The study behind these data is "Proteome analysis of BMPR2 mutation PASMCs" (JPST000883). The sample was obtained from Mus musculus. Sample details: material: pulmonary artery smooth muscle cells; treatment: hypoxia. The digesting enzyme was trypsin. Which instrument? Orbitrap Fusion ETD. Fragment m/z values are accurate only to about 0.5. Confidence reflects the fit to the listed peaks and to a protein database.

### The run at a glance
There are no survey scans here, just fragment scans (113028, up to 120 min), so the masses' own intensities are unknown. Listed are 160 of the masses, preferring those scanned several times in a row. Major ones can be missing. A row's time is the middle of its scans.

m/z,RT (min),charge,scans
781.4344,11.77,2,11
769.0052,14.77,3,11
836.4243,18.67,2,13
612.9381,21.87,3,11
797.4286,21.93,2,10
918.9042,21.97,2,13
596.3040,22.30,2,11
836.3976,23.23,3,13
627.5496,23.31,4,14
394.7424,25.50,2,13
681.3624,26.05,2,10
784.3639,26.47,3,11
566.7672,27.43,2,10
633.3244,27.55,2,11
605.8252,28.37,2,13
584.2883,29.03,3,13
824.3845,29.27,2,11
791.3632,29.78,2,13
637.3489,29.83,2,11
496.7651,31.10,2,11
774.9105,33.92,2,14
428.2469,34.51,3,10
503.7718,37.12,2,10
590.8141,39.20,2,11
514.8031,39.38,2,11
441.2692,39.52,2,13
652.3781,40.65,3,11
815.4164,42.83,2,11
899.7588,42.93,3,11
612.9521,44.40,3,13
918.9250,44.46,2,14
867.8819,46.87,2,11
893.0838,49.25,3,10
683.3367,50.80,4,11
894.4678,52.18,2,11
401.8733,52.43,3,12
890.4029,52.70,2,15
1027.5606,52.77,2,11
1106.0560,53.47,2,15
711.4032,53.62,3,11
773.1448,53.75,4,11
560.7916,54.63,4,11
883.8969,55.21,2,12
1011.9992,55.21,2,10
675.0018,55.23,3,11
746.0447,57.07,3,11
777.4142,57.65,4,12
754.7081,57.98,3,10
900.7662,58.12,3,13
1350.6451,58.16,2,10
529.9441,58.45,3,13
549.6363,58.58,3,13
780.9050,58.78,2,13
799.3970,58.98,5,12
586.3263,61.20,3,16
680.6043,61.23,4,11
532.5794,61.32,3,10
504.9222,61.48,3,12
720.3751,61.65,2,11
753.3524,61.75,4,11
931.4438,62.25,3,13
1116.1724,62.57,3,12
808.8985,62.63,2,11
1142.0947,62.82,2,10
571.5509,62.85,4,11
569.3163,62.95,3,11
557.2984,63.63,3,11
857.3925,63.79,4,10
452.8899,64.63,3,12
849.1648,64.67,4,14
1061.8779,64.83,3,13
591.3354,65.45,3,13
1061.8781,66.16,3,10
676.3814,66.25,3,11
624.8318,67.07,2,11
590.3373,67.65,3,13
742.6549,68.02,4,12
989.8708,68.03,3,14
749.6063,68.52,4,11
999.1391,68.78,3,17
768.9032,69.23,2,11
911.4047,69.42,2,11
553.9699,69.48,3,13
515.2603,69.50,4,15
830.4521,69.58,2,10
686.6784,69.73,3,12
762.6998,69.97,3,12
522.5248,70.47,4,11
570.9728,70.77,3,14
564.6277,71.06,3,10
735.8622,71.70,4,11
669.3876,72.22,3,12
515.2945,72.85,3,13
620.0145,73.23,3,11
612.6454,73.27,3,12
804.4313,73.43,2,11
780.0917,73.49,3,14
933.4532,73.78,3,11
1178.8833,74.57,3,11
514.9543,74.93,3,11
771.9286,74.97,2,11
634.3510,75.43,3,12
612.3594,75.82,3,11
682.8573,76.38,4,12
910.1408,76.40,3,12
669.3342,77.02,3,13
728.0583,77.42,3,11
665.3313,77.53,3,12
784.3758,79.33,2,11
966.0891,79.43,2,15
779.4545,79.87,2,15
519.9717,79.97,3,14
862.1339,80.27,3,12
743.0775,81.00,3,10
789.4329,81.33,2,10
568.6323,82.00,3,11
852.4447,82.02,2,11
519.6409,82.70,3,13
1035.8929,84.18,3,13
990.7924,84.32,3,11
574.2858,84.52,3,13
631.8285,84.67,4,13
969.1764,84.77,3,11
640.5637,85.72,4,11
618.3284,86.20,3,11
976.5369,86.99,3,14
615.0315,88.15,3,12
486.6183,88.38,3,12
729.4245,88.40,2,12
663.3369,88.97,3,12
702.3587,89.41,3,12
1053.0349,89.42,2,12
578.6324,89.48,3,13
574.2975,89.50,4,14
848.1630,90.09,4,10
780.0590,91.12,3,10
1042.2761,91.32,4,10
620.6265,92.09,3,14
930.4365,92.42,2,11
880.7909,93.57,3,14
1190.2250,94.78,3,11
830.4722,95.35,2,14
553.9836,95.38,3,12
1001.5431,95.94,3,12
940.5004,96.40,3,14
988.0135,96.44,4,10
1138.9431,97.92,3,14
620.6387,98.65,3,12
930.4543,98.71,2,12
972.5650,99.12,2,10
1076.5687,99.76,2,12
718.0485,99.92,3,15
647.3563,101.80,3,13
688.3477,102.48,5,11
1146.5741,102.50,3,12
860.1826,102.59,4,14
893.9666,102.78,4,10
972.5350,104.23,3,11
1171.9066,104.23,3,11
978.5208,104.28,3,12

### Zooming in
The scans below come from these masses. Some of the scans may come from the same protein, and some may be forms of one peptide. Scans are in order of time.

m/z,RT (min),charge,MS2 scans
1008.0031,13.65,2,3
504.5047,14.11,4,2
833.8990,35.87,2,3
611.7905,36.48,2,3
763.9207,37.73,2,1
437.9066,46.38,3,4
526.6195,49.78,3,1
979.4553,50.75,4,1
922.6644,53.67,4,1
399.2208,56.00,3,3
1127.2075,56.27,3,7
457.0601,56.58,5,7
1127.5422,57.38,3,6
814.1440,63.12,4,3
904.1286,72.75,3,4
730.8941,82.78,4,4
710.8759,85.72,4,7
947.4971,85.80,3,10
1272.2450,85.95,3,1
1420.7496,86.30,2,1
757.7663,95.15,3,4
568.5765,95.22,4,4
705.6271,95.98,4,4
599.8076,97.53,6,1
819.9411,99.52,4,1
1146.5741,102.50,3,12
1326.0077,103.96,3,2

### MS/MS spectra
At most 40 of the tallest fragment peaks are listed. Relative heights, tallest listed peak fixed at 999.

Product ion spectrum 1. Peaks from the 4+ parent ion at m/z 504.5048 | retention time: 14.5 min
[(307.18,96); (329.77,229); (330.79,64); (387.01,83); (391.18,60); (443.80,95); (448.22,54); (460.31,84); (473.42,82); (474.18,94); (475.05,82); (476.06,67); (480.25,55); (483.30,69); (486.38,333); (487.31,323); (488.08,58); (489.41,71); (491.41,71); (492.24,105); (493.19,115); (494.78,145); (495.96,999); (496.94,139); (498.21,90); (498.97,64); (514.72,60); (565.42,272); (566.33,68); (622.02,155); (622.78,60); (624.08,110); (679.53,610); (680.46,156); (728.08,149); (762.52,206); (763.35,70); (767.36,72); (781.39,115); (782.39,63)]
Assignment: KGC(+57.02)QPSDIENPRGSQTIK
Certainty: 0.90
Next best: none close
Source protein: Integrin beta-1 (Itgb1, P09055)
Annotation: b6^2 at 329.77, b8^2 or y8^2 at 443.80, b4 at 474.18, y4 at 489.41, b10^2 or y10^2 at 565.42, y11^2 at 622.02, y12^2 at 679.53, y14-H2O^2 at 762.52

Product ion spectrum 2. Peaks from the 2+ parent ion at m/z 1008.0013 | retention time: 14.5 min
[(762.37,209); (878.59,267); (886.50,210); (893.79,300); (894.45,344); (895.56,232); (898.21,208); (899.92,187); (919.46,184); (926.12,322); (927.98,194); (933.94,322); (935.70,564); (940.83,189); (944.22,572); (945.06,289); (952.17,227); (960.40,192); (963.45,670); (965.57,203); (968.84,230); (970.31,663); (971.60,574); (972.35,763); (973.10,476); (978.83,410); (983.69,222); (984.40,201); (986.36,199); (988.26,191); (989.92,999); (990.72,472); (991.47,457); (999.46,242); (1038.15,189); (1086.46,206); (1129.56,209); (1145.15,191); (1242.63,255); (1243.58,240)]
Assignment: KGC(+57.02)QPSDIENPRGSQTIK
Certainty: 0.90
Next best: none close
Source protein: Integrin beta-1 (Itgb1, P09055)
Annotation: y8 or b8 at 886.50, y17^2 at 944.22, y10 or b10 at 1129.56, y11 at 1242.63, y11 iso1 at 1243.58

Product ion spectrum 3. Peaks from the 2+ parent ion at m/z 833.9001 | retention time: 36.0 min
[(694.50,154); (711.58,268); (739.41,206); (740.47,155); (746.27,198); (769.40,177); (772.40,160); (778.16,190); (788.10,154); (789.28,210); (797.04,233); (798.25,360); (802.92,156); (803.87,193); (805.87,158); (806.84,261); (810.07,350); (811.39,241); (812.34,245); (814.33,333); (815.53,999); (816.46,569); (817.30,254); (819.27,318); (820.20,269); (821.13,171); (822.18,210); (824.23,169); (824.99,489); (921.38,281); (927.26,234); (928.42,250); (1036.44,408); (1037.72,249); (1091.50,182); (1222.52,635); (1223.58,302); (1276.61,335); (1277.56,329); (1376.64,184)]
Assignment: MNAKWDTGENPIYK
Certainty: 0.90
Next best: none close
Source protein: Integrin beta-1 (Itgb1, P09055)
Annotation: y12^2 at 711.58, b6 at 746.27, prec-H2O^2 at 824.99, y8 at 921.38, y9 at 1036.44, y10 at 1222.52, y10 iso1 at 1223.58

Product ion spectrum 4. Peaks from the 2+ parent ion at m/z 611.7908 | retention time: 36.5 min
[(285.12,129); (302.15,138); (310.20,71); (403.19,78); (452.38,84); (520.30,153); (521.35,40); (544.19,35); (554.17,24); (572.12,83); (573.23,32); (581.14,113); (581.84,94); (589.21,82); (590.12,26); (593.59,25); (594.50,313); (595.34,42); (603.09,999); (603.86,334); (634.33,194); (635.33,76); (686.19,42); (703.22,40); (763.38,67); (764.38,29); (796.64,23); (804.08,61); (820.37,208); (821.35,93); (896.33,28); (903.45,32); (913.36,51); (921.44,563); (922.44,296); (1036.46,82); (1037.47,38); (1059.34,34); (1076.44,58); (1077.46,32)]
Against scan 3, the neutral mass is about 444.22 Da lighter. The peaks in common include that scan's y8 and y9. Moved by the same mass: scan 3's b6 to 302.15 (b2 here).
Assignment: WDTGENPIYK
Certainty: 0.99
Next best: none close
Source protein: Integrin beta-1 (Itgb1, P09055)
Annotation: b2 at 302.15, y2 at 310.20, b3 at 403.19, y8-H2O^2 at 452.38, y4 at 520.30, y4 iso1 at 521.35, b5 at 589.21, b5 iso1 at 590.12, prec-H2O^2 at 603.09, y5 at 634.33, y5 iso1 at 635.33, b6-NH3 at 686.19, b6 at 703.22, y6 at 763.38, y6 iso1 at 764.38, y7 at 820.37, y7 iso1 at 821.35, b8-NH3 at 896.33, y8-H2O at 903.45, b8 at 913.36, y8 at 921.44, y8 iso1 at 922.44, y9 at 1036.46, y9 iso1 at 1037.47, b9-NH3 at 1059.34, b9 at 1076.44, b9 iso1 at 1077.46

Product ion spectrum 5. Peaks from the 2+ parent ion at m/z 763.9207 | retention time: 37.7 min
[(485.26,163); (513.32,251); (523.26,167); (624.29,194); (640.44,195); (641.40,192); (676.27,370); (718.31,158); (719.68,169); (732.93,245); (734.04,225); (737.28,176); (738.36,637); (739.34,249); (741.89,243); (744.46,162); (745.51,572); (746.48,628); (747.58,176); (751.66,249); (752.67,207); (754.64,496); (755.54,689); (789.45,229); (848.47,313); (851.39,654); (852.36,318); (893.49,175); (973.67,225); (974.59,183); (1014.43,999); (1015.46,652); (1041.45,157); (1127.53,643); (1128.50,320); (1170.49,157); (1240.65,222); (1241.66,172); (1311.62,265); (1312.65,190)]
Assignment: SKAILYLNTGYQR
Certainty: 0.99
Next best: none close
Source protein: Alpha-2-macroglobulin (A2M, Q7SIH1, Bos taurus), a common contaminant
Annotation: a5 at 485.26, b5 at 513.32, y4 at 523.26, y5 at 624.29, b6 at 676.27, y6 at 738.36, y6 iso1 at 739.34, prec-H2O^2 at 754.64, b7 at 789.45, y7 at 851.39, y7 iso1 at 852.36, y8 at 1014.43, y8 iso1 at 1015.46, y9 at 1127.53, y9 iso1 at 1128.50, y10 at 1240.65, y10 iso1 at 1241.66, y11 at 1311.62, y11 iso1 at 1312.65

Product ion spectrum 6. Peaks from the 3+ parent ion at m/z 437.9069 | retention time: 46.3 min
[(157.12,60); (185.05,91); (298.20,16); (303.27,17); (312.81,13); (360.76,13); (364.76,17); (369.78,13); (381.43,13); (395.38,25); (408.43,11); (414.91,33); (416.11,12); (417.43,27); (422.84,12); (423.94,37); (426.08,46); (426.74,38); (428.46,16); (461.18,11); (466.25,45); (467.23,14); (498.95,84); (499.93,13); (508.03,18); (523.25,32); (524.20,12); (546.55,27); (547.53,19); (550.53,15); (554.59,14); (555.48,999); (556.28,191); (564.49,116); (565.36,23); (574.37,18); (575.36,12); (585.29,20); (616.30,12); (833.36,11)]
Assignment: AILYLNTGYQR
Certainty: 0.99
Next best: none close
Source protein: Alpha-2-macroglobulin (A2M, Q7SIH1, Bos taurus), a common contaminant
Annotation: b2 at 185.05, b7^2 at 395.38, b8-H2O^2 at 414.91, y7-H2O^2 at 417.43, b8^2 at 423.94, y7^2 at 426.08, y3 at 466.25, y3 iso1 at 467.23, y8-H2O^2 at 498.95, y4 at 523.25, y4 iso1 at 524.20, y9-H2O^2 at 555.48, y9^2 at 564.49, b5 at 574.37

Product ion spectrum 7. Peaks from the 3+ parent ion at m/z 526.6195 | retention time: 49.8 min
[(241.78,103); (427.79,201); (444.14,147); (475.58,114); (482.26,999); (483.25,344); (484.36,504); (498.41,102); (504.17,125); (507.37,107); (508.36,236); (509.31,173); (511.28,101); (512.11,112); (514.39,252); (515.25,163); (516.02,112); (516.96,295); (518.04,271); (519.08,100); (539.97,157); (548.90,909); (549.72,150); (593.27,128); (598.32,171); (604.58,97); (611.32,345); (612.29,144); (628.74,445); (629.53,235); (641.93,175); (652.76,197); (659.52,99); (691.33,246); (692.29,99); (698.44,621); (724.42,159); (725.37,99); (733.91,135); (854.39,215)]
Assignment: RSNSFVYLEPLPR
Certainty: 0.85
Next best: none close
Source protein: Alpha-2-macroglobulin (A2M, Q7SIH1, Bos taurus), a common contaminant
Annotation: y4^2 at 241.78, b7^2 at 427.79, y7^2 at 444.14, y4 at 482.26, y4 iso1 at 483.25, b8^2 at 484.36, b9^2 at 548.90, y5 at 611.32, y5 iso1 at 612.29, b6 at 691.33, b6 iso1 at 692.29, y6 at 724.42, b7 at 854.39

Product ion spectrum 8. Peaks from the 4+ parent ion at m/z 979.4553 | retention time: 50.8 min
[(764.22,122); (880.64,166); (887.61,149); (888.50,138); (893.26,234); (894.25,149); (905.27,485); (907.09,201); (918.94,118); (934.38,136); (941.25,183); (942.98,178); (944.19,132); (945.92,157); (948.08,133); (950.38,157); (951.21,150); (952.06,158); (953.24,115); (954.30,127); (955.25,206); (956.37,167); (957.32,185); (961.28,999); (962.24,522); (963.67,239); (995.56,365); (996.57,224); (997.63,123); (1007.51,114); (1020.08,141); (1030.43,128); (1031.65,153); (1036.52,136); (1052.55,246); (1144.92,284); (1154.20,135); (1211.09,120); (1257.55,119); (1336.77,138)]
Assignment: VKYKDHSPC(+57.02)YGYQWLSEEHQDAYHSANLVFSR
Certainty: 0.90
Next best: none close
Source protein: Alpha-2-macroglobulin (A2M, Q7SIH1, Bos taurus), a common contaminant
Annotation: y15^2 at 887.61, b14^2 at 907.09, y23^3 at 934.38, y16^2 at 952.06, b15^2 at 963.67, y17^2 at 995.56, y25^3 at 1020.08, y9 at 1030.43, y19^2 at 1144.92

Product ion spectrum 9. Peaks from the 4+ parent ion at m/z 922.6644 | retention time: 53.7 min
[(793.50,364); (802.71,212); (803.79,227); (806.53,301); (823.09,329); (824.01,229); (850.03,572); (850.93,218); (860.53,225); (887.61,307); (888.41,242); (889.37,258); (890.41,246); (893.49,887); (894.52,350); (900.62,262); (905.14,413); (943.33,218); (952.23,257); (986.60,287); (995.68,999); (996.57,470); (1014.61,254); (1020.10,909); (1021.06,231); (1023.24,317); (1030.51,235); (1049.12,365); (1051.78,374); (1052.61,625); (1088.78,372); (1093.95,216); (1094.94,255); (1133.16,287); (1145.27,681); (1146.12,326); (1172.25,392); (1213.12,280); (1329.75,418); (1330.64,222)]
Relative to scan 8, this peptide measures about 227.16 Da lighter. Recurring here: scan 8's y9, y15^2, y16^2, y17^2, y19^2 and y25^3. Moved by the same mass, divided by the ion's charge: that scan's b14^2 to 793.50 (b12^2 here), b15^2 to 850.03 (b13^2 here).
Assignment: YKDHSPC(+57.02)YGYQWLSEEHQDAYHSANLVFSR
Certainty: 0.99
Next best: none close
Source protein: Alpha-2-macroglobulin (A2M, Q7SIH1, Bos taurus), a common contaminant
Annotation: b12^2 at 793.50, y7 at 806.53, y14^2 at 823.09, b13^2 at 850.03, y15^2 at 887.61, y8 at 893.49, y8 iso1 at 894.52, y16^2 at 952.23, y17-H2O^2 at 986.60, y17^2 at 995.68, y25^3 at 1020.10, y9 at 1030.51, y26^3 at 1049.12, y27^3 at 1094.94, y28^3 at 1133.16, y19^2 at 1145.27, b29^3 at 1172.25, b21^2 at 1329.75

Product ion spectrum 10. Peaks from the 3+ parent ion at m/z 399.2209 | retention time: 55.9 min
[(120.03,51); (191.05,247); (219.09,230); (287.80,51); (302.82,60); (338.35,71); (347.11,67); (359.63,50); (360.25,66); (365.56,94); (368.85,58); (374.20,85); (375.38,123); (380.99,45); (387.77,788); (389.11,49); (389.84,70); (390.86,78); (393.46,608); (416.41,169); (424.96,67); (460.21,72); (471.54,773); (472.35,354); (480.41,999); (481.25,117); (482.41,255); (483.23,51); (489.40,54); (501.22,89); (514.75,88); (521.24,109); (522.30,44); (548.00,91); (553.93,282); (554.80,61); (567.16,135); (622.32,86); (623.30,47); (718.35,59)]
Assignment: AFQINTFNLK
Certainty: 0.99
Next best: none close
Source protein: Lysosome-associated membrane glycoprotein 2 (Lamp2, P17047)
Annotation: F immonium at 120.03, a2 at 191.05, b2 at 219.09, b5^2 at 287.80, b6^2 at 338.35, b3 at 347.11, y6-H2O^2 at 359.63, y6^2 at 368.85, y3 at 374.20, prec-H2O^3 at 393.46, y7-H2O^2 at 416.41, b4 at 460.21, y8-H2O^2 at 480.41, y8^2 at 489.40, y4 at 521.24, y4 iso1 at 522.30, y9-H2O^2 at 553.93, y5 at 622.32, y5 iso1 at 623.30, y6-H2O at 718.35

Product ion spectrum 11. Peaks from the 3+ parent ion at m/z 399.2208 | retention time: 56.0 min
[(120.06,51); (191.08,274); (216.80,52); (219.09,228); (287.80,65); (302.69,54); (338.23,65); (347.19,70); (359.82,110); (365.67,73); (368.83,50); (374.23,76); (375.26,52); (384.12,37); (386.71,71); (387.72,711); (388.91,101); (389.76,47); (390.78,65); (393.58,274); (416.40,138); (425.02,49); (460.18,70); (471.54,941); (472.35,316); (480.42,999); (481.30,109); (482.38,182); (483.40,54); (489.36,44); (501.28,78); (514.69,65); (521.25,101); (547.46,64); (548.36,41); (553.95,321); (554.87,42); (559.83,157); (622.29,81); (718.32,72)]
Same precursor as scan 10 and at about the same time. The peaks in common include scan 10's b4, b5^2, b6^2, y3, y4, y5, y6^2 and y8^2.
Assignment: AFQINTFNLK
Certainty: 0.99
Next best: none close
Source protein: Lysosome-associated membrane glycoprotein 2 (Lamp2, P17047)
Annotation: F immonium at 120.06, a2 at 191.08, b2 at 219.09, b5^2 at 287.80, y5-H2O^2 at 302.69, b6^2 at 338.23, b3 at 347.19, y6-H2O^2 at 359.82, y6^2 at 368.83, y3 at 374.23, y7-H2O^2 at 416.40, b4 at 460.18, y8-H2O^2 at 480.42, y8^2 at 489.36, y4 at 521.25, y9-H2O^2 at 553.95, y5 at 622.29, y6-H2O at 718.32

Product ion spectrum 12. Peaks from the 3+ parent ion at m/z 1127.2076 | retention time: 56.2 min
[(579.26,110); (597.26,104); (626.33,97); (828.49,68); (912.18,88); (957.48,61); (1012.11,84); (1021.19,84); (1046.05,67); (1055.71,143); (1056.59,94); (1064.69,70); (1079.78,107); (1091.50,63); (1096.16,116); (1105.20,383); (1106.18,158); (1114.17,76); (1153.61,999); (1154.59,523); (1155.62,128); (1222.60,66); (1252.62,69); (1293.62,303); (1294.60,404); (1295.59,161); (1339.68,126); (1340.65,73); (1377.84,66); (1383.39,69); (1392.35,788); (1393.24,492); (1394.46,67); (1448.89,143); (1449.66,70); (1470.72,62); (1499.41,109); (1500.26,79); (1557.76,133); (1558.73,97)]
Assignment: SGTHTLPVEQGDMQGHFSMSVPVESDIAPVAR
Certainty: 0.90
Next best: none close
Source protein: Alpha-2-macroglobulin (A2M, Q7SIH1, Bos taurus), a common contaminant
Annotation: b6-H2O at 579.26, b6 at 597.26, y6 at 626.33, y8 at 828.49, b17^2 at 912.18, y9 at 957.48, b19-H2O^2 at 1012.11, b19^2 at 1021.19, b20-H2O^2 at 1055.71, b20^2 at 1064.69, y20^2 at 1079.78, b21-H2O^2 at 1105.20, b21^2 at 1114.17, y11 at 1153.61, y11 iso1 at 1154.59, b12 at 1222.60, y12 at 1252.62, y13 at 1339.68, y13 iso1 at 1340.65, b26^2 at 1377.84, y26^2 at 1392.35, y27^2 at 1448.89, y14 at 1470.72, y28^2 at 1499.41, y15 at 1557.76, y15 iso1 at 1558.73

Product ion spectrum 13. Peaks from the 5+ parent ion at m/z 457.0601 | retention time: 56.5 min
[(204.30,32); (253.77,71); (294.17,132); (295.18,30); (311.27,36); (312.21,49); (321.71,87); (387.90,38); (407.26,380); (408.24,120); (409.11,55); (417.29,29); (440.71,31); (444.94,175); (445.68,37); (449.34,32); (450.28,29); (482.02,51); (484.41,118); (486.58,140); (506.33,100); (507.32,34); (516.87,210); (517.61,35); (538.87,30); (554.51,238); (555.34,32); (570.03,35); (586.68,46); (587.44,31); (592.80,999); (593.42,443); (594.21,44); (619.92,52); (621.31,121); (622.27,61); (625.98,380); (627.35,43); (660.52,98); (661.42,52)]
Assignment: GVHTVKNPENFKVPLDVIFK
Certainty: 0.99
Next best: none close
Source protein: Lysosome-associated membrane glycoprotein 2 (Lamp2, P17047)
Annotation: y2 or b3 at 294.17, y3 at 407.26, y3 iso1 at 408.24, b13^3 at 484.41, y4 at 506.33, y4 iso1 at 507.32, b14^3 at 516.87, b10^2 at 538.87, b16^3 at 592.80, y5 at 621.31, b17^3 at 625.98, y11^2 at 660.52

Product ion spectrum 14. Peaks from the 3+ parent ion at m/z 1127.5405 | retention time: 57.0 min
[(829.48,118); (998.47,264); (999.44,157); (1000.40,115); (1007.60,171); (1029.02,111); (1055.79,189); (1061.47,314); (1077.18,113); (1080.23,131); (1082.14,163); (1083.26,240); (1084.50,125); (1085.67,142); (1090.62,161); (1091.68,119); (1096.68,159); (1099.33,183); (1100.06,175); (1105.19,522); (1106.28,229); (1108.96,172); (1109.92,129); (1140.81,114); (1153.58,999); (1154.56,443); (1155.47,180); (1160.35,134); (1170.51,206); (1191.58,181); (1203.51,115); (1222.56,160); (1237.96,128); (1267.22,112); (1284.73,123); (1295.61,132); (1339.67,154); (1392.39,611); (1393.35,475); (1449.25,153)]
Assignment: SGTHTLPVEQGDMQGHFSMSVPVESDIAPVAR picked at isotope +1
Certainty: 0.55
Next best: none close
Source protein: Alpha-2-macroglobulin (A2M, Q7SIH1, Bos taurus), a common contaminant, if the peptide is right
Annotation: b16-H2O^2 at 829.48, b21-H2O^2 at 1105.19, y11 at 1153.58, y11 iso1 at 1154.56, b12 at 1222.56, y13 at 1339.67, y26^2 at 1392.39

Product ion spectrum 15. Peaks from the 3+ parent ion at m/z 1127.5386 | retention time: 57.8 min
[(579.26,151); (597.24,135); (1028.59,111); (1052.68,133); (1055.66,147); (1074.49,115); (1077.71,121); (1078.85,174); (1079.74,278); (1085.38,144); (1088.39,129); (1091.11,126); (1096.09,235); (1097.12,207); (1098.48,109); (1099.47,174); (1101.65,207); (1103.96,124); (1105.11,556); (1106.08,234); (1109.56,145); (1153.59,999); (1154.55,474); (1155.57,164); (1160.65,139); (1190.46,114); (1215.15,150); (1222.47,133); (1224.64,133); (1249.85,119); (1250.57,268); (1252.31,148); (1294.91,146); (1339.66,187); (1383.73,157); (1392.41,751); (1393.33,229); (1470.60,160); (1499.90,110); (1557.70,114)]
Assignment: SGTHTLPVEQGDMQGHFSMSVPVESDIAPVAR picked at isotope +1
Certainty: 0.35
Next best: SGTHTLPVEQGDMQ(+0.98)GHFSMSVPVESDIAPVAR, probability 0.20; SGTHTLPVEQ(+0.98)GDMQGHFSMSVPVESDIAPVAR, probability 0.05
Source protein: Alpha-2-macroglobulin (A2M, Q7SIH1, Bos taurus), a common contaminant, if the peptide is right
Annotation (best match): b6-H2O at 579.26, b6 at 597.24, b20-H2O^2 at 1055.66, y20^2 at 1079.74, y31^3 at 1098.48, b21-H2O^2 at 1105.11, y11 at 1153.59, y11 iso1 at 1154.55, b12 at 1222.47, y13 at 1339.66, y26^2 at 1392.41, y14 at 1470.60, y15 at 1557.70

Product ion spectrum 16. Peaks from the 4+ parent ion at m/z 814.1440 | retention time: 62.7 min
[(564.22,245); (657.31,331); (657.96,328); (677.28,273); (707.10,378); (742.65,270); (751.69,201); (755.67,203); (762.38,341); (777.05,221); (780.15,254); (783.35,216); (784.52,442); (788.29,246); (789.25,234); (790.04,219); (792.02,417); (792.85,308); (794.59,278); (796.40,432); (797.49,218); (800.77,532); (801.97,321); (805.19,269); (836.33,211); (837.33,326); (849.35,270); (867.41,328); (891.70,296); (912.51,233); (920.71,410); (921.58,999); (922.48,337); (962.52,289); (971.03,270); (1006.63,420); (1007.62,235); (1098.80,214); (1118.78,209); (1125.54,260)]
Assignment: VSVQLEASPAFLAVPEKEQETYC(+57.02)IC(+57.02)GN(+0.98)GR
Certainty: 0.60
Next best: none close
Source protein: Alpha-2-macroglobulin (A2M, Q7SIH1, Bos taurus), a common contaminant, if the peptide is right
Annotation: y5 at 564.22, y6 at 677.28, b14^2 at 707.10, b15^2 at 755.67, b8-H2O at 796.40, b8-H2O iso1 at 797.49, y7 at 837.33, y15-H2O^2 at 912.51, y15^2 at 921.58, y16^2 at 971.03, y17^2 at 1006.63, b21-H2O^2 at 1118.78

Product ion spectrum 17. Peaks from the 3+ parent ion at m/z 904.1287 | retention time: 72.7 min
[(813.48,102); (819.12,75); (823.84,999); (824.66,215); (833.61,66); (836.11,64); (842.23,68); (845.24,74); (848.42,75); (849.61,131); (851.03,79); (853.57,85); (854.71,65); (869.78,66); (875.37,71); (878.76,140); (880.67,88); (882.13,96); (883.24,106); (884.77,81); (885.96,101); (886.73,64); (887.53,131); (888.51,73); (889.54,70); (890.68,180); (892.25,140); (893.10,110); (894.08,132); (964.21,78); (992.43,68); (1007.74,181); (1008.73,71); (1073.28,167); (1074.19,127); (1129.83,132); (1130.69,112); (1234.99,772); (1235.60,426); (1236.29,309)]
Assignment: NGAPIIMSFPHFYQADEKFVSAIK
Certainty: 0.90
Next best: none close
Source protein: Lysosome membrane protein 2 (Scarb2, O35114)
Annotation: y21^3 at 823.84, y15^2 at 890.68, y16^2 at 964.21, y17^2 at 1007.74, y18^2 at 1073.28, y19^2 at 1129.83, y21^2 at 1234.99, y11 at 1235.60

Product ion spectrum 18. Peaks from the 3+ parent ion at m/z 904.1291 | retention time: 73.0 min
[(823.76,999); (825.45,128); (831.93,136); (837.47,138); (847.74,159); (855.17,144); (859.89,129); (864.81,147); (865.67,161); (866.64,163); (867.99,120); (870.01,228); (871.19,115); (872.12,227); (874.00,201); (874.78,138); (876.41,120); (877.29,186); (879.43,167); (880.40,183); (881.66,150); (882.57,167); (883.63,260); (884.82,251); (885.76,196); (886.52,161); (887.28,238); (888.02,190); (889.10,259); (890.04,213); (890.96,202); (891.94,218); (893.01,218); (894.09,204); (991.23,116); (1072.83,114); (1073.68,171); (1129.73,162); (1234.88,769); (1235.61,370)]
The same precursor as scan 17 and at about the same time. Recurring here: scan 17's y11, y19^2, y21^2 and y21^3.
Assignment: NGAPIIMSFPHFYQADEKFVSAIK
Certainty: 0.90
Next best: none close
Source protein: Lysosome membrane protein 2 (Scarb2, O35114)
Annotation: y21^3 at 823.76, y19^2 at 1129.73, y21^2 at 1234.88, y11 at 1235.61

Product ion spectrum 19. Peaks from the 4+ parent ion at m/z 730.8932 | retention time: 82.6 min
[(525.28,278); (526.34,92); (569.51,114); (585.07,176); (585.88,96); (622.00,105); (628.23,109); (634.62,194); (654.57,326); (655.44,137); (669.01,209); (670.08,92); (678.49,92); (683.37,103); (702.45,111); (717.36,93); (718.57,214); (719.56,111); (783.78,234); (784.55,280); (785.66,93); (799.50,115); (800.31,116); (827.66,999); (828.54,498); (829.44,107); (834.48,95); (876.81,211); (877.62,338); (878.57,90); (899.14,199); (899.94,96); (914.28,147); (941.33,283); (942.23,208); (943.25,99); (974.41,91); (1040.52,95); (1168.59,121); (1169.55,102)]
Assignment: IITILEEEVQVSVC(+57.02)GLYTYGKPVPGR
Certainty: 0.90
Next best: none close
Source protein: Alpha-2-macroglobulin (A2M, Q7SIH1, Bos taurus), a common contaminant
Annotation: y5 at 525.28, y5 iso1 at 526.34, y10^2 at 569.51, y16^3 or b10^2 at 585.07, y12^2 at 654.57, b6 at 683.37, b13-H2O^2 at 718.57, y15^2 or y22^3 at 827.66, y16^2 at 876.81, b8 or y17^2 at 941.33, y9 at 974.41, b9 at 1040.52, b10 at 1168.59, b10 iso1 at 1169.55

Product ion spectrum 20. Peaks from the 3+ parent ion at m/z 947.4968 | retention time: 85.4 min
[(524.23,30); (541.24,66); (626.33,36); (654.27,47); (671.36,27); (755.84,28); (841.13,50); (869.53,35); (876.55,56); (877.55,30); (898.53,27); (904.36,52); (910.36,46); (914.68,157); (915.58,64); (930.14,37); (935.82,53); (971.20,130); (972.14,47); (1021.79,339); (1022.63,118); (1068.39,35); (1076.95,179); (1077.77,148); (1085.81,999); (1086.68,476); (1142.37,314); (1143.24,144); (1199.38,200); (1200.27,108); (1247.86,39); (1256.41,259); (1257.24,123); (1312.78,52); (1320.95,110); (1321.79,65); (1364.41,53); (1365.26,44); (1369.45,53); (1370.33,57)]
Assignment: LSENNIQTIFAVTEEFQPVYKELK
Certainty: 0.99
Next best: none close
Source protein: Integrin beta-1 (Itgb1, P09055)
Annotation: b5-NH3 at 541.24, b6-NH3 at 654.27, b6 at 671.36, y14^2 at 841.13, y7 at 876.55, y7 iso1 at 877.55, y15^2 at 914.68, y16^2 at 971.20, y17^2 at 1021.79, y18-H2O^2 or y18-NH3^2 at 1076.95, y18^2 at 1085.81, y19^2 at 1142.37, y20^2 at 1199.38, y21^2 at 1256.41, y22^2 at 1320.95, y23^2 at 1364.41

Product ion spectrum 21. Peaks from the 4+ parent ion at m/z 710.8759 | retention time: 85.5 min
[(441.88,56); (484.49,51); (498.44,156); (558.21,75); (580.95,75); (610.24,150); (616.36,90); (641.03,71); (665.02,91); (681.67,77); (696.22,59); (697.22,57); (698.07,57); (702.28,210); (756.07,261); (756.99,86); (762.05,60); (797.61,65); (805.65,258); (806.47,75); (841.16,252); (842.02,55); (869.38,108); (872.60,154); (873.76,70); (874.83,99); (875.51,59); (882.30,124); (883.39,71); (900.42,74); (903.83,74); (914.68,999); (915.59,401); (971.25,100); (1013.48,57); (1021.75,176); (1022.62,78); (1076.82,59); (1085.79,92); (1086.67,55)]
Same neutral mass as scan 20, in a different charge state and at about the same time. Recurring here: scan 20's y14^2, y15^2, y16^2, y17^2 and y18^2.
Assignment: LSENNIQTIFAVTEEFQPVYKELK
Certainty: 0.90
Next best: none close
Source protein: Integrin beta-1 (Itgb1, P09055)
Annotation: b5 at 558.21, y15^3 at 610.24, b11^2 at 616.36, y10^2 at 641.03, y12^2 at 756.07, y13^2 at 805.65, y14^2 at 841.16, b8-H2O at 882.30, b8 at 900.42, y15^2 at 914.68, y16^2 at 971.25, b9 at 1013.48, y17^2 at 1021.75, y18^2 at 1085.79

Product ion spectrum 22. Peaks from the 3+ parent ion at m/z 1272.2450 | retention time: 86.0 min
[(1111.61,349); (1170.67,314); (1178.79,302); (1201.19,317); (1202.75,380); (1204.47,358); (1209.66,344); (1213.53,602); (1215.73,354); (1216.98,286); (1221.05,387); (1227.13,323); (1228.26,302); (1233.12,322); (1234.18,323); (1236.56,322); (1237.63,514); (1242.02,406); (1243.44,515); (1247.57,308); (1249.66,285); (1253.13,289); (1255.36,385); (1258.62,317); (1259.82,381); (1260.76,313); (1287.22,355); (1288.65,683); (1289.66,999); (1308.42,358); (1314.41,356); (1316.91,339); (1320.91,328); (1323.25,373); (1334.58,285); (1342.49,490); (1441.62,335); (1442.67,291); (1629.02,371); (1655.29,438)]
Assignment: GSDWLGDQDAIHYMTEQAPASVVELENYGMPFSR picked at isotope +1
Certainty: 0.40
Next best: none close
Source protein: Succinate dehydrogenase [ubiquinone] flavoprotein subunit, mitochondrial (Sdha, Q8K2B3), if the peptide is right
Annotation: y21^2 at 1178.79, y10 at 1213.53, b23^2 at 1236.56, y33^3 at 1253.13, y11 at 1342.49, y12 at 1441.62, y12 iso1 at 1442.67

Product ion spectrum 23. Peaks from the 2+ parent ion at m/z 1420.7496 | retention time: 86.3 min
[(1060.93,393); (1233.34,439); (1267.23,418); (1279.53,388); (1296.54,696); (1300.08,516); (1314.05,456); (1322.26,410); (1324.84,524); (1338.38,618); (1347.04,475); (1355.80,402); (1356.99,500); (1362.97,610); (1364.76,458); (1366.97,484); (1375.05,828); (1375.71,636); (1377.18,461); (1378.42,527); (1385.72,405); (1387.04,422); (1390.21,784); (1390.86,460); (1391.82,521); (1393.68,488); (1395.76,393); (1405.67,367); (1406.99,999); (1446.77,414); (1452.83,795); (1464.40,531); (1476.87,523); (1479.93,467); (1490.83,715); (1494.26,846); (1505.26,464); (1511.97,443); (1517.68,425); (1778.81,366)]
Assignment: VLEDALAAIGREDVVQVLSSPAESSSVV
Certainty: 0.60
Next best: none close
Source protein: Death domain-containing membrane protein NRADD (Nradd, Q8CJ26), if the peptide is right
Annotation: b14 at 1452.83, b17 at 1778.81

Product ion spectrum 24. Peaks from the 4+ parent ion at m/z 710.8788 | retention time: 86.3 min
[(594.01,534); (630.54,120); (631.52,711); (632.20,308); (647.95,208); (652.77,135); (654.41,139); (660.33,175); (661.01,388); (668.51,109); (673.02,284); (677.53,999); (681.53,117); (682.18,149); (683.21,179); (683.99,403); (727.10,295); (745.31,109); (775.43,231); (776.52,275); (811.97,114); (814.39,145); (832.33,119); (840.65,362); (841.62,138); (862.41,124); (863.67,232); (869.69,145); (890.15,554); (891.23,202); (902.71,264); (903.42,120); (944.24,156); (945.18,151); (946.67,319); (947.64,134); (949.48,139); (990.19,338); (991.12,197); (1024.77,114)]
Assignment: VLEDALAAIGREDVVQVLSSPAESSSVV
Certainty: 0.90
Next best: none close
Source protein: Death domain-containing membrane protein NRADD (Nradd, Q8CJ26)
Annotation: y7-H2O at 660.33, b13^2 at 677.53, b14^2 at 727.10, y8 at 775.43, b15^2 at 776.52, b16^2 at 840.65, y9 at 862.41, b17^2 at 890.15, b18^2 at 946.67, y10 at 949.48, b19^2 at 990.19

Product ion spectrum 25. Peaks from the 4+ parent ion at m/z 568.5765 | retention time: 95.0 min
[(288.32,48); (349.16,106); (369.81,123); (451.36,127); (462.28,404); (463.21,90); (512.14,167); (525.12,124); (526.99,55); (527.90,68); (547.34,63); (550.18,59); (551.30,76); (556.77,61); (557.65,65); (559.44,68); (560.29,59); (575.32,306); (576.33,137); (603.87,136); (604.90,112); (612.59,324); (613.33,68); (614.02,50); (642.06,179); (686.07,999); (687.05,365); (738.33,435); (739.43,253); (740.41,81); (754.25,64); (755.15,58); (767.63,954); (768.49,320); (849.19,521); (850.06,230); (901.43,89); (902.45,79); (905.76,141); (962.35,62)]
Assignment: GQVLKDLKELVFYYLIMAK
Certainty: 0.90
Next best: none close
Source protein: Alpha-2-macroglobulin (A2M, Q7SIH1, Bos taurus), a common contaminant
Annotation: y5^2 at 288.32, y3 at 349.16, y7^2 at 451.36, y4 at 462.28, y4 iso1 at 463.21, b13^3 at 512.14, y5 at 575.32, y5 iso1 at 576.33, b11^2 at 612.59, a6 at 613.33, b16^3 at 642.06, b12^2 at 686.07, y6 at 738.33, y6 iso1 at 739.43, b13^2 at 767.63, b14^2 at 849.19, y7 at 901.43, b15^2 at 905.76

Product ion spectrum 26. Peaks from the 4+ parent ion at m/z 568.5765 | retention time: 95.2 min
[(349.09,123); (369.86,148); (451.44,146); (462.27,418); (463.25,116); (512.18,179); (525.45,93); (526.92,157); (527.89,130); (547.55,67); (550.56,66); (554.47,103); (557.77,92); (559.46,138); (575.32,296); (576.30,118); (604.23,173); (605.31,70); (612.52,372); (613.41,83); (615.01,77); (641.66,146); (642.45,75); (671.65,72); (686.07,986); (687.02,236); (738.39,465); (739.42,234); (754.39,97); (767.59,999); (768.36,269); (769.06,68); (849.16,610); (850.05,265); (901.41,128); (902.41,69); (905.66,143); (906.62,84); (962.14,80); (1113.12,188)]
The same precursor as scan 25 and at about the same time. Shared peaks include scan 25's b14^2, b15^2, y3, y4, y5, y6, y7 and y7^2.
Assignment: GQVLKDLKELVFYYLIMAK
Certainty: 0.90
Next best: none close
Source protein: Alpha-2-macroglobulin (A2M, Q7SIH1, Bos taurus), a common contaminant
Annotation: y3 at 349.09, y7^2 at 451.44, y4 at 462.27, y4 iso1 at 463.25, b13^3 at 512.18, y5 at 575.32, y5 iso1 at 576.30, b11^2 at 612.52, b12^2 at 686.07, y6 at 738.39, y6 iso1 at 739.42, b7 at 754.39, b13^2 at 767.59, b14^2 at 849.16, y7 at 901.41, y7 iso1 at 902.41, b15^2 at 905.66, b16^2 at 962.14

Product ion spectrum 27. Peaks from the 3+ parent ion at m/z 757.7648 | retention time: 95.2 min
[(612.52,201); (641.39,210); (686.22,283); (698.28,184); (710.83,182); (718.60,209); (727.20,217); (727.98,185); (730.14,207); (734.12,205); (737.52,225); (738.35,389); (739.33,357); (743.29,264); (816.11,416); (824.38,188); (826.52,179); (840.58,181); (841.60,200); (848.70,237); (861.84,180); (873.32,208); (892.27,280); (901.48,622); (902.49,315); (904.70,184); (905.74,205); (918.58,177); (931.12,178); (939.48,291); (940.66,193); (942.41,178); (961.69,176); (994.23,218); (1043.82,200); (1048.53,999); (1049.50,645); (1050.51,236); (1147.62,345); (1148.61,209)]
The same neutral mass as scan 25, in a different charge state and at about the same time. Recurring here: scan 25's b11^2, b15^2, y6 and y7.
Assignment: GQVLKDLKELVFYYLIMAK
Certainty: 0.99
Next best: none close
Source protein: Alpha-2-macroglobulin (A2M, Q7SIH1, Bos taurus), a common contaminant
Annotation: b11^2 at 612.52, b6 at 641.39, y6 at 738.35, y13^2 at 816.11, y7 at 901.48, y7 iso1 at 902.49, b15^2 at 905.74, y16^2 at 994.23, y17^2 at 1043.82, y8 at 1048.53, y8 iso1 at 1049.50, y9 at 1147.62, y9 iso1 at 1148.61

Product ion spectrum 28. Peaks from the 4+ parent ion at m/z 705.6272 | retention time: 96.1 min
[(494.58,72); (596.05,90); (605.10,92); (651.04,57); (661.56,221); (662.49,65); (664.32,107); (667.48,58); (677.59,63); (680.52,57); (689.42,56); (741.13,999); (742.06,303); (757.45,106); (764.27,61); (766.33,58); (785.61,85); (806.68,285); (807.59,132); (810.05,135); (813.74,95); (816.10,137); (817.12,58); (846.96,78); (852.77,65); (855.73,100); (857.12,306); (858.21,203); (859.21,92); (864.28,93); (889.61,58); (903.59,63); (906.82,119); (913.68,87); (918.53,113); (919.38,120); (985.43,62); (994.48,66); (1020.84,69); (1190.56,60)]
Assignment: VFQPFFVELTMPYSVIRGEAFTLK
Certainty: 0.90
Next best: none close
Source protein: Alpha-2-macroglobulin (A2M, Q7SIH1, Bos taurus), a common contaminant
Annotation: b10^2 at 605.10, y13^2 at 741.13, b6 at 766.33, y14^2 at 806.68, y21^3 at 816.10, y15^2 at 857.12, y8-H2O at 903.59, y16^2 at 913.68, b8 at 994.48, b10-H2O at 1190.56

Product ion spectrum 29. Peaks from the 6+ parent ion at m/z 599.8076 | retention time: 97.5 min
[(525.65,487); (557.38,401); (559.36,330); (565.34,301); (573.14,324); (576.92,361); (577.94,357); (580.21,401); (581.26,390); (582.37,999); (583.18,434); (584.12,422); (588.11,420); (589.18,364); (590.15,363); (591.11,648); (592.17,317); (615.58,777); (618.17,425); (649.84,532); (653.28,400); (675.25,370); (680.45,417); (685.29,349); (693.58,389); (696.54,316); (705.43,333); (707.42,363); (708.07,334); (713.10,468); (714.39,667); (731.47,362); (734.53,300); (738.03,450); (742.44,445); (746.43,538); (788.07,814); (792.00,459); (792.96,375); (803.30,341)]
Assignment: FQSAAIGALQEASEAYLVGLFEDTNLC(+57.02)AIHAKR
Certainty: 0.90
Next best: none close
Source protein: Histone H3.3 (H3-3a, P84244) (or a close relative)
Annotation: b6 at 618.17, b7 at 675.25

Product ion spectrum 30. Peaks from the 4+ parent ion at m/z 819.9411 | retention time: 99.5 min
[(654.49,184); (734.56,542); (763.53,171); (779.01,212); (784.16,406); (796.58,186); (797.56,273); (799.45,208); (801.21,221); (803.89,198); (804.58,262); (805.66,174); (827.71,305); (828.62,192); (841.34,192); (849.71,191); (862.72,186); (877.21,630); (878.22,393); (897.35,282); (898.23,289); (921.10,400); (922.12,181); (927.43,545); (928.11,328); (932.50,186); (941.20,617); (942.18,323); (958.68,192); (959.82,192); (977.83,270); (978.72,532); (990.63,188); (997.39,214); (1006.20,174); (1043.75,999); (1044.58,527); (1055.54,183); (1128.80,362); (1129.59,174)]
Assignment: MPKIITILEEEVQVSVC(+57.02)GLYTYGKPVPGR
Certainty: 0.90
Next best: none close
Source protein: Alpha-2-macroglobulin (A2M, Q7SIH1, Bos taurus), a common contaminant
Annotation: y12^2 at 654.49, y13^2 at 734.56, y14^2 at 784.16, b7 at 797.56, y15^2 or y22^3 at 827.71, y16^2 at 877.21, y17^2 at 941.20, y18^2 at 990.63

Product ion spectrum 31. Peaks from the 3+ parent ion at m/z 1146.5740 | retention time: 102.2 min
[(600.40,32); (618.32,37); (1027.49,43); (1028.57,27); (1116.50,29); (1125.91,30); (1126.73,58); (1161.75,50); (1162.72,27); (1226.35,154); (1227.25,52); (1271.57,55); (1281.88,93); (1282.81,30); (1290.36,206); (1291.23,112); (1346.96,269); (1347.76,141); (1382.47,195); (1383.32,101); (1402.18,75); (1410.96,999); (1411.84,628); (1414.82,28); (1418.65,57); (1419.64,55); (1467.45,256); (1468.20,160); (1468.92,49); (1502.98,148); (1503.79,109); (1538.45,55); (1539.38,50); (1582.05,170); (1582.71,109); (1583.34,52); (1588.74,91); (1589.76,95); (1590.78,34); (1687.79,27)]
Assignment: FQSAAIGALQEASEAYLVGLFEDTNLC(+57.02)AIHAK
Certainty: 0.99
Next best: none close
Source protein: Histone H3.3 (H3-3a, P84244) (or a close relative)
Annotation: b6-H2O at 600.40, b6 at 618.32, y9 at 1027.49, y9 iso1 at 1028.57, b11 at 1116.50, y20^2 at 1125.91, y21^2 at 1161.75, y22^2 at 1226.35, y11 at 1271.57, y23^2 at 1290.36, y24^2 at 1346.96, y25^2 at 1382.47, y26^2 at 1410.96, y12 at 1418.65, y12 iso1 at 1419.64, y27^2 at 1467.45, y28^2 at 1502.98, y29^2 at 1538.45, y30^2 at 1582.05, y14 at 1588.74, y14 iso1 at 1589.76, y15 at 1687.79

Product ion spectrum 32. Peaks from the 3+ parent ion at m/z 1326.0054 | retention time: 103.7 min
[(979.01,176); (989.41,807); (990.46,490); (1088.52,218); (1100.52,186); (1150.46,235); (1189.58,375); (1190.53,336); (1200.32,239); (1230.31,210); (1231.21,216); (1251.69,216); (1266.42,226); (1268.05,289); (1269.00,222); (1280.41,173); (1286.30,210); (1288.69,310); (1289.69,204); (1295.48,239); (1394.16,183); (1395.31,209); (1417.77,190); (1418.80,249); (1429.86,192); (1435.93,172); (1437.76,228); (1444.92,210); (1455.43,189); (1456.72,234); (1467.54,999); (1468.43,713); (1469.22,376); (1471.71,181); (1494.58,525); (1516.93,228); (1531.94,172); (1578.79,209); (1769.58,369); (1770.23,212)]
Assignment: KYFPETWIWDLVVVSSSGVHEVEVTVPDTITEWK
Certainty: 0.90
Next best: none close
Source protein: Alpha-2-macroglobulin (A2M, Q7SIH1, Bos taurus), a common contaminant
Annotation: y8 at 989.41, y8 iso1 at 990.46, y9 at 1088.52, y20^2 at 1100.52, y21^2 at 1150.46, y10 at 1189.58, y10 iso1 at 1190.53, b9 at 1251.69, b22^2 at 1280.41, y11 at 1288.69, y11 iso1 at 1289.69, b24^2 at 1394.16, y12 at 1417.77, b25-H2O^2 at 1435.93, b25^2 at 1444.92, y26^2 at 1456.72, b26^2 at 1494.58, y13 at 1516.93, b12 at 1578.79, y31^2 at 1769.58

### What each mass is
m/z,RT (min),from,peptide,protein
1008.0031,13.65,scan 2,KGC(+57.02)QPSDIENPRGSQTIK,Itgb1
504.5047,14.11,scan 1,KGC(+57.02)QPSDIENPRGSQTIK,Itgb1
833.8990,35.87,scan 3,MNAKWDTGENPIYK,Itgb1
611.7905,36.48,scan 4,WDTGENPIYK,Itgb1
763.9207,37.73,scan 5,SKAILYLNTGYQR,"A2M of Bos taurus, a contaminant"
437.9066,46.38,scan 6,AILYLNTGYQR,"A2M of Bos taurus, a contaminant"
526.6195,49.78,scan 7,RSNSFVYLEPLPR,"A2M of Bos taurus, a contaminant"
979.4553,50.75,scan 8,VKYKDHSPC(+57.02)YGYQWLSEEHQDAYHSANLVFSR,"A2M of Bos taurus, a contaminant"
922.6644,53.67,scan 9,YKDHSPC(+57.02)YGYQWLSEEHQDAYHSANLVFSR,"A2M of Bos taurus, a contaminant"
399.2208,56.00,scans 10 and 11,AFQINTFNLK,Lamp2
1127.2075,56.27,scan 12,SGTHTLPVEQGDMQGHFSMSVPVESDIAPVAR,"A2M of Bos taurus, a contaminant"
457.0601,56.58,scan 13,GVHTVKNPENFKVPLDVIFK,Lamp2
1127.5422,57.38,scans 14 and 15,SGTHTLPVEQGDMQGHFSMSVPVESDIAPVAR picked at isotope +1 (uncertain),"A2M of Bos taurus, a contaminant, if the peptide is right"
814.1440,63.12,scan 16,VSVQLEASPAFLAVPEKEQETYC(+57.02)IC(+57.02)GN(+0.98)GR (uncertain),"A2M of Bos taurus, a contaminant, if the peptide is right"
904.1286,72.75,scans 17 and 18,NGAPIIMSFPHFYQADEKFVSAIK,Scarb2
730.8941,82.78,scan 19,IITILEEEVQVSVC(+57.02)GLYTYGKPVPGR,"A2M of Bos taurus, a contaminant"
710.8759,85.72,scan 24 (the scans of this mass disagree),VLEDALAAIGREDVVQVLSSPAESSSVV,Nradd
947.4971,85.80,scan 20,LSENNIQTIFAVTEEFQPVYKELK,Itgb1
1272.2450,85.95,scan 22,GSDWLGDQDAIHYMTEQAPASVVELENYGMPFSR picked at isotope +1 (only a guess),"Sdha, if the peptide is right"
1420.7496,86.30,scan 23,VLEDALAAIGREDVVQVLSSPAESSSVV (uncertain),"Nradd, if the peptide is right"
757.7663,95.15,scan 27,GQVLKDLKELVFYYLIMAK,"A2M of Bos taurus, a contaminant"
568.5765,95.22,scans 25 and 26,GQVLKDLKELVFYYLIMAK,"A2M of Bos taurus, a contaminant"
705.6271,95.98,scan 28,VFQPFFVELTMPYSVIRGEAFTLK,"A2M of Bos taurus, a contaminant"
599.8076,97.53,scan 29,FQSAAIGALQEASEAYLVGLFEDTNLC(+57.02)AIHAKR,H3-3a (or a close relative)
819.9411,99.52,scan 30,MPKIITILEEEVQVSVC(+57.02)GLYTYGKPVPGR,"A2M of Bos taurus, a contaminant"
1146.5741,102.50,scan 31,FQSAAIGALQEASEAYLVGLFEDTNLC(+57.02)AIHAK,H3-3a (or a close relative)
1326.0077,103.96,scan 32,KYFPETWIWDLVVVSSSGVHEVEVTVPDTITEWK,"A2M of Bos taurus, a contaminant"

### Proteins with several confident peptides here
- Scans 1, 2, 3, 4, 20 and 21: 4 peptides of Integrin beta-1 (Itgb1, P09055). These scans cover residues 73-90, 326-349 and 771-784 of its 798 residues.
- Scans 5, 6, 7, 8, 9, 12, 19, 25, 26, 27, 28, 30 and 32: 11 peptides of Alpha-2-macroglobulin (A2M, Q7SIH1, Bos taurus), a common contaminant. These scans cover residues 235-263, 423-466, 484-502, 508-539, 735-768, 790-813 and 1039-1051 of its 1510 residues. Scans 14, 15 and 16 may belong here too.
- Scans 10, 11 and 13: 2 peptides of Lysosome-associated membrane glycoprotein 2 (Lamp2, P17047). These scans cover residues 129-148 and 347-356 of its 415 residues.
- Scans 29 and 31: 2 peptides of Histone H3.3 (H3-3a, P84244). These scans cover residues 85-117 of its 136 residues. Each could also come from a close relative.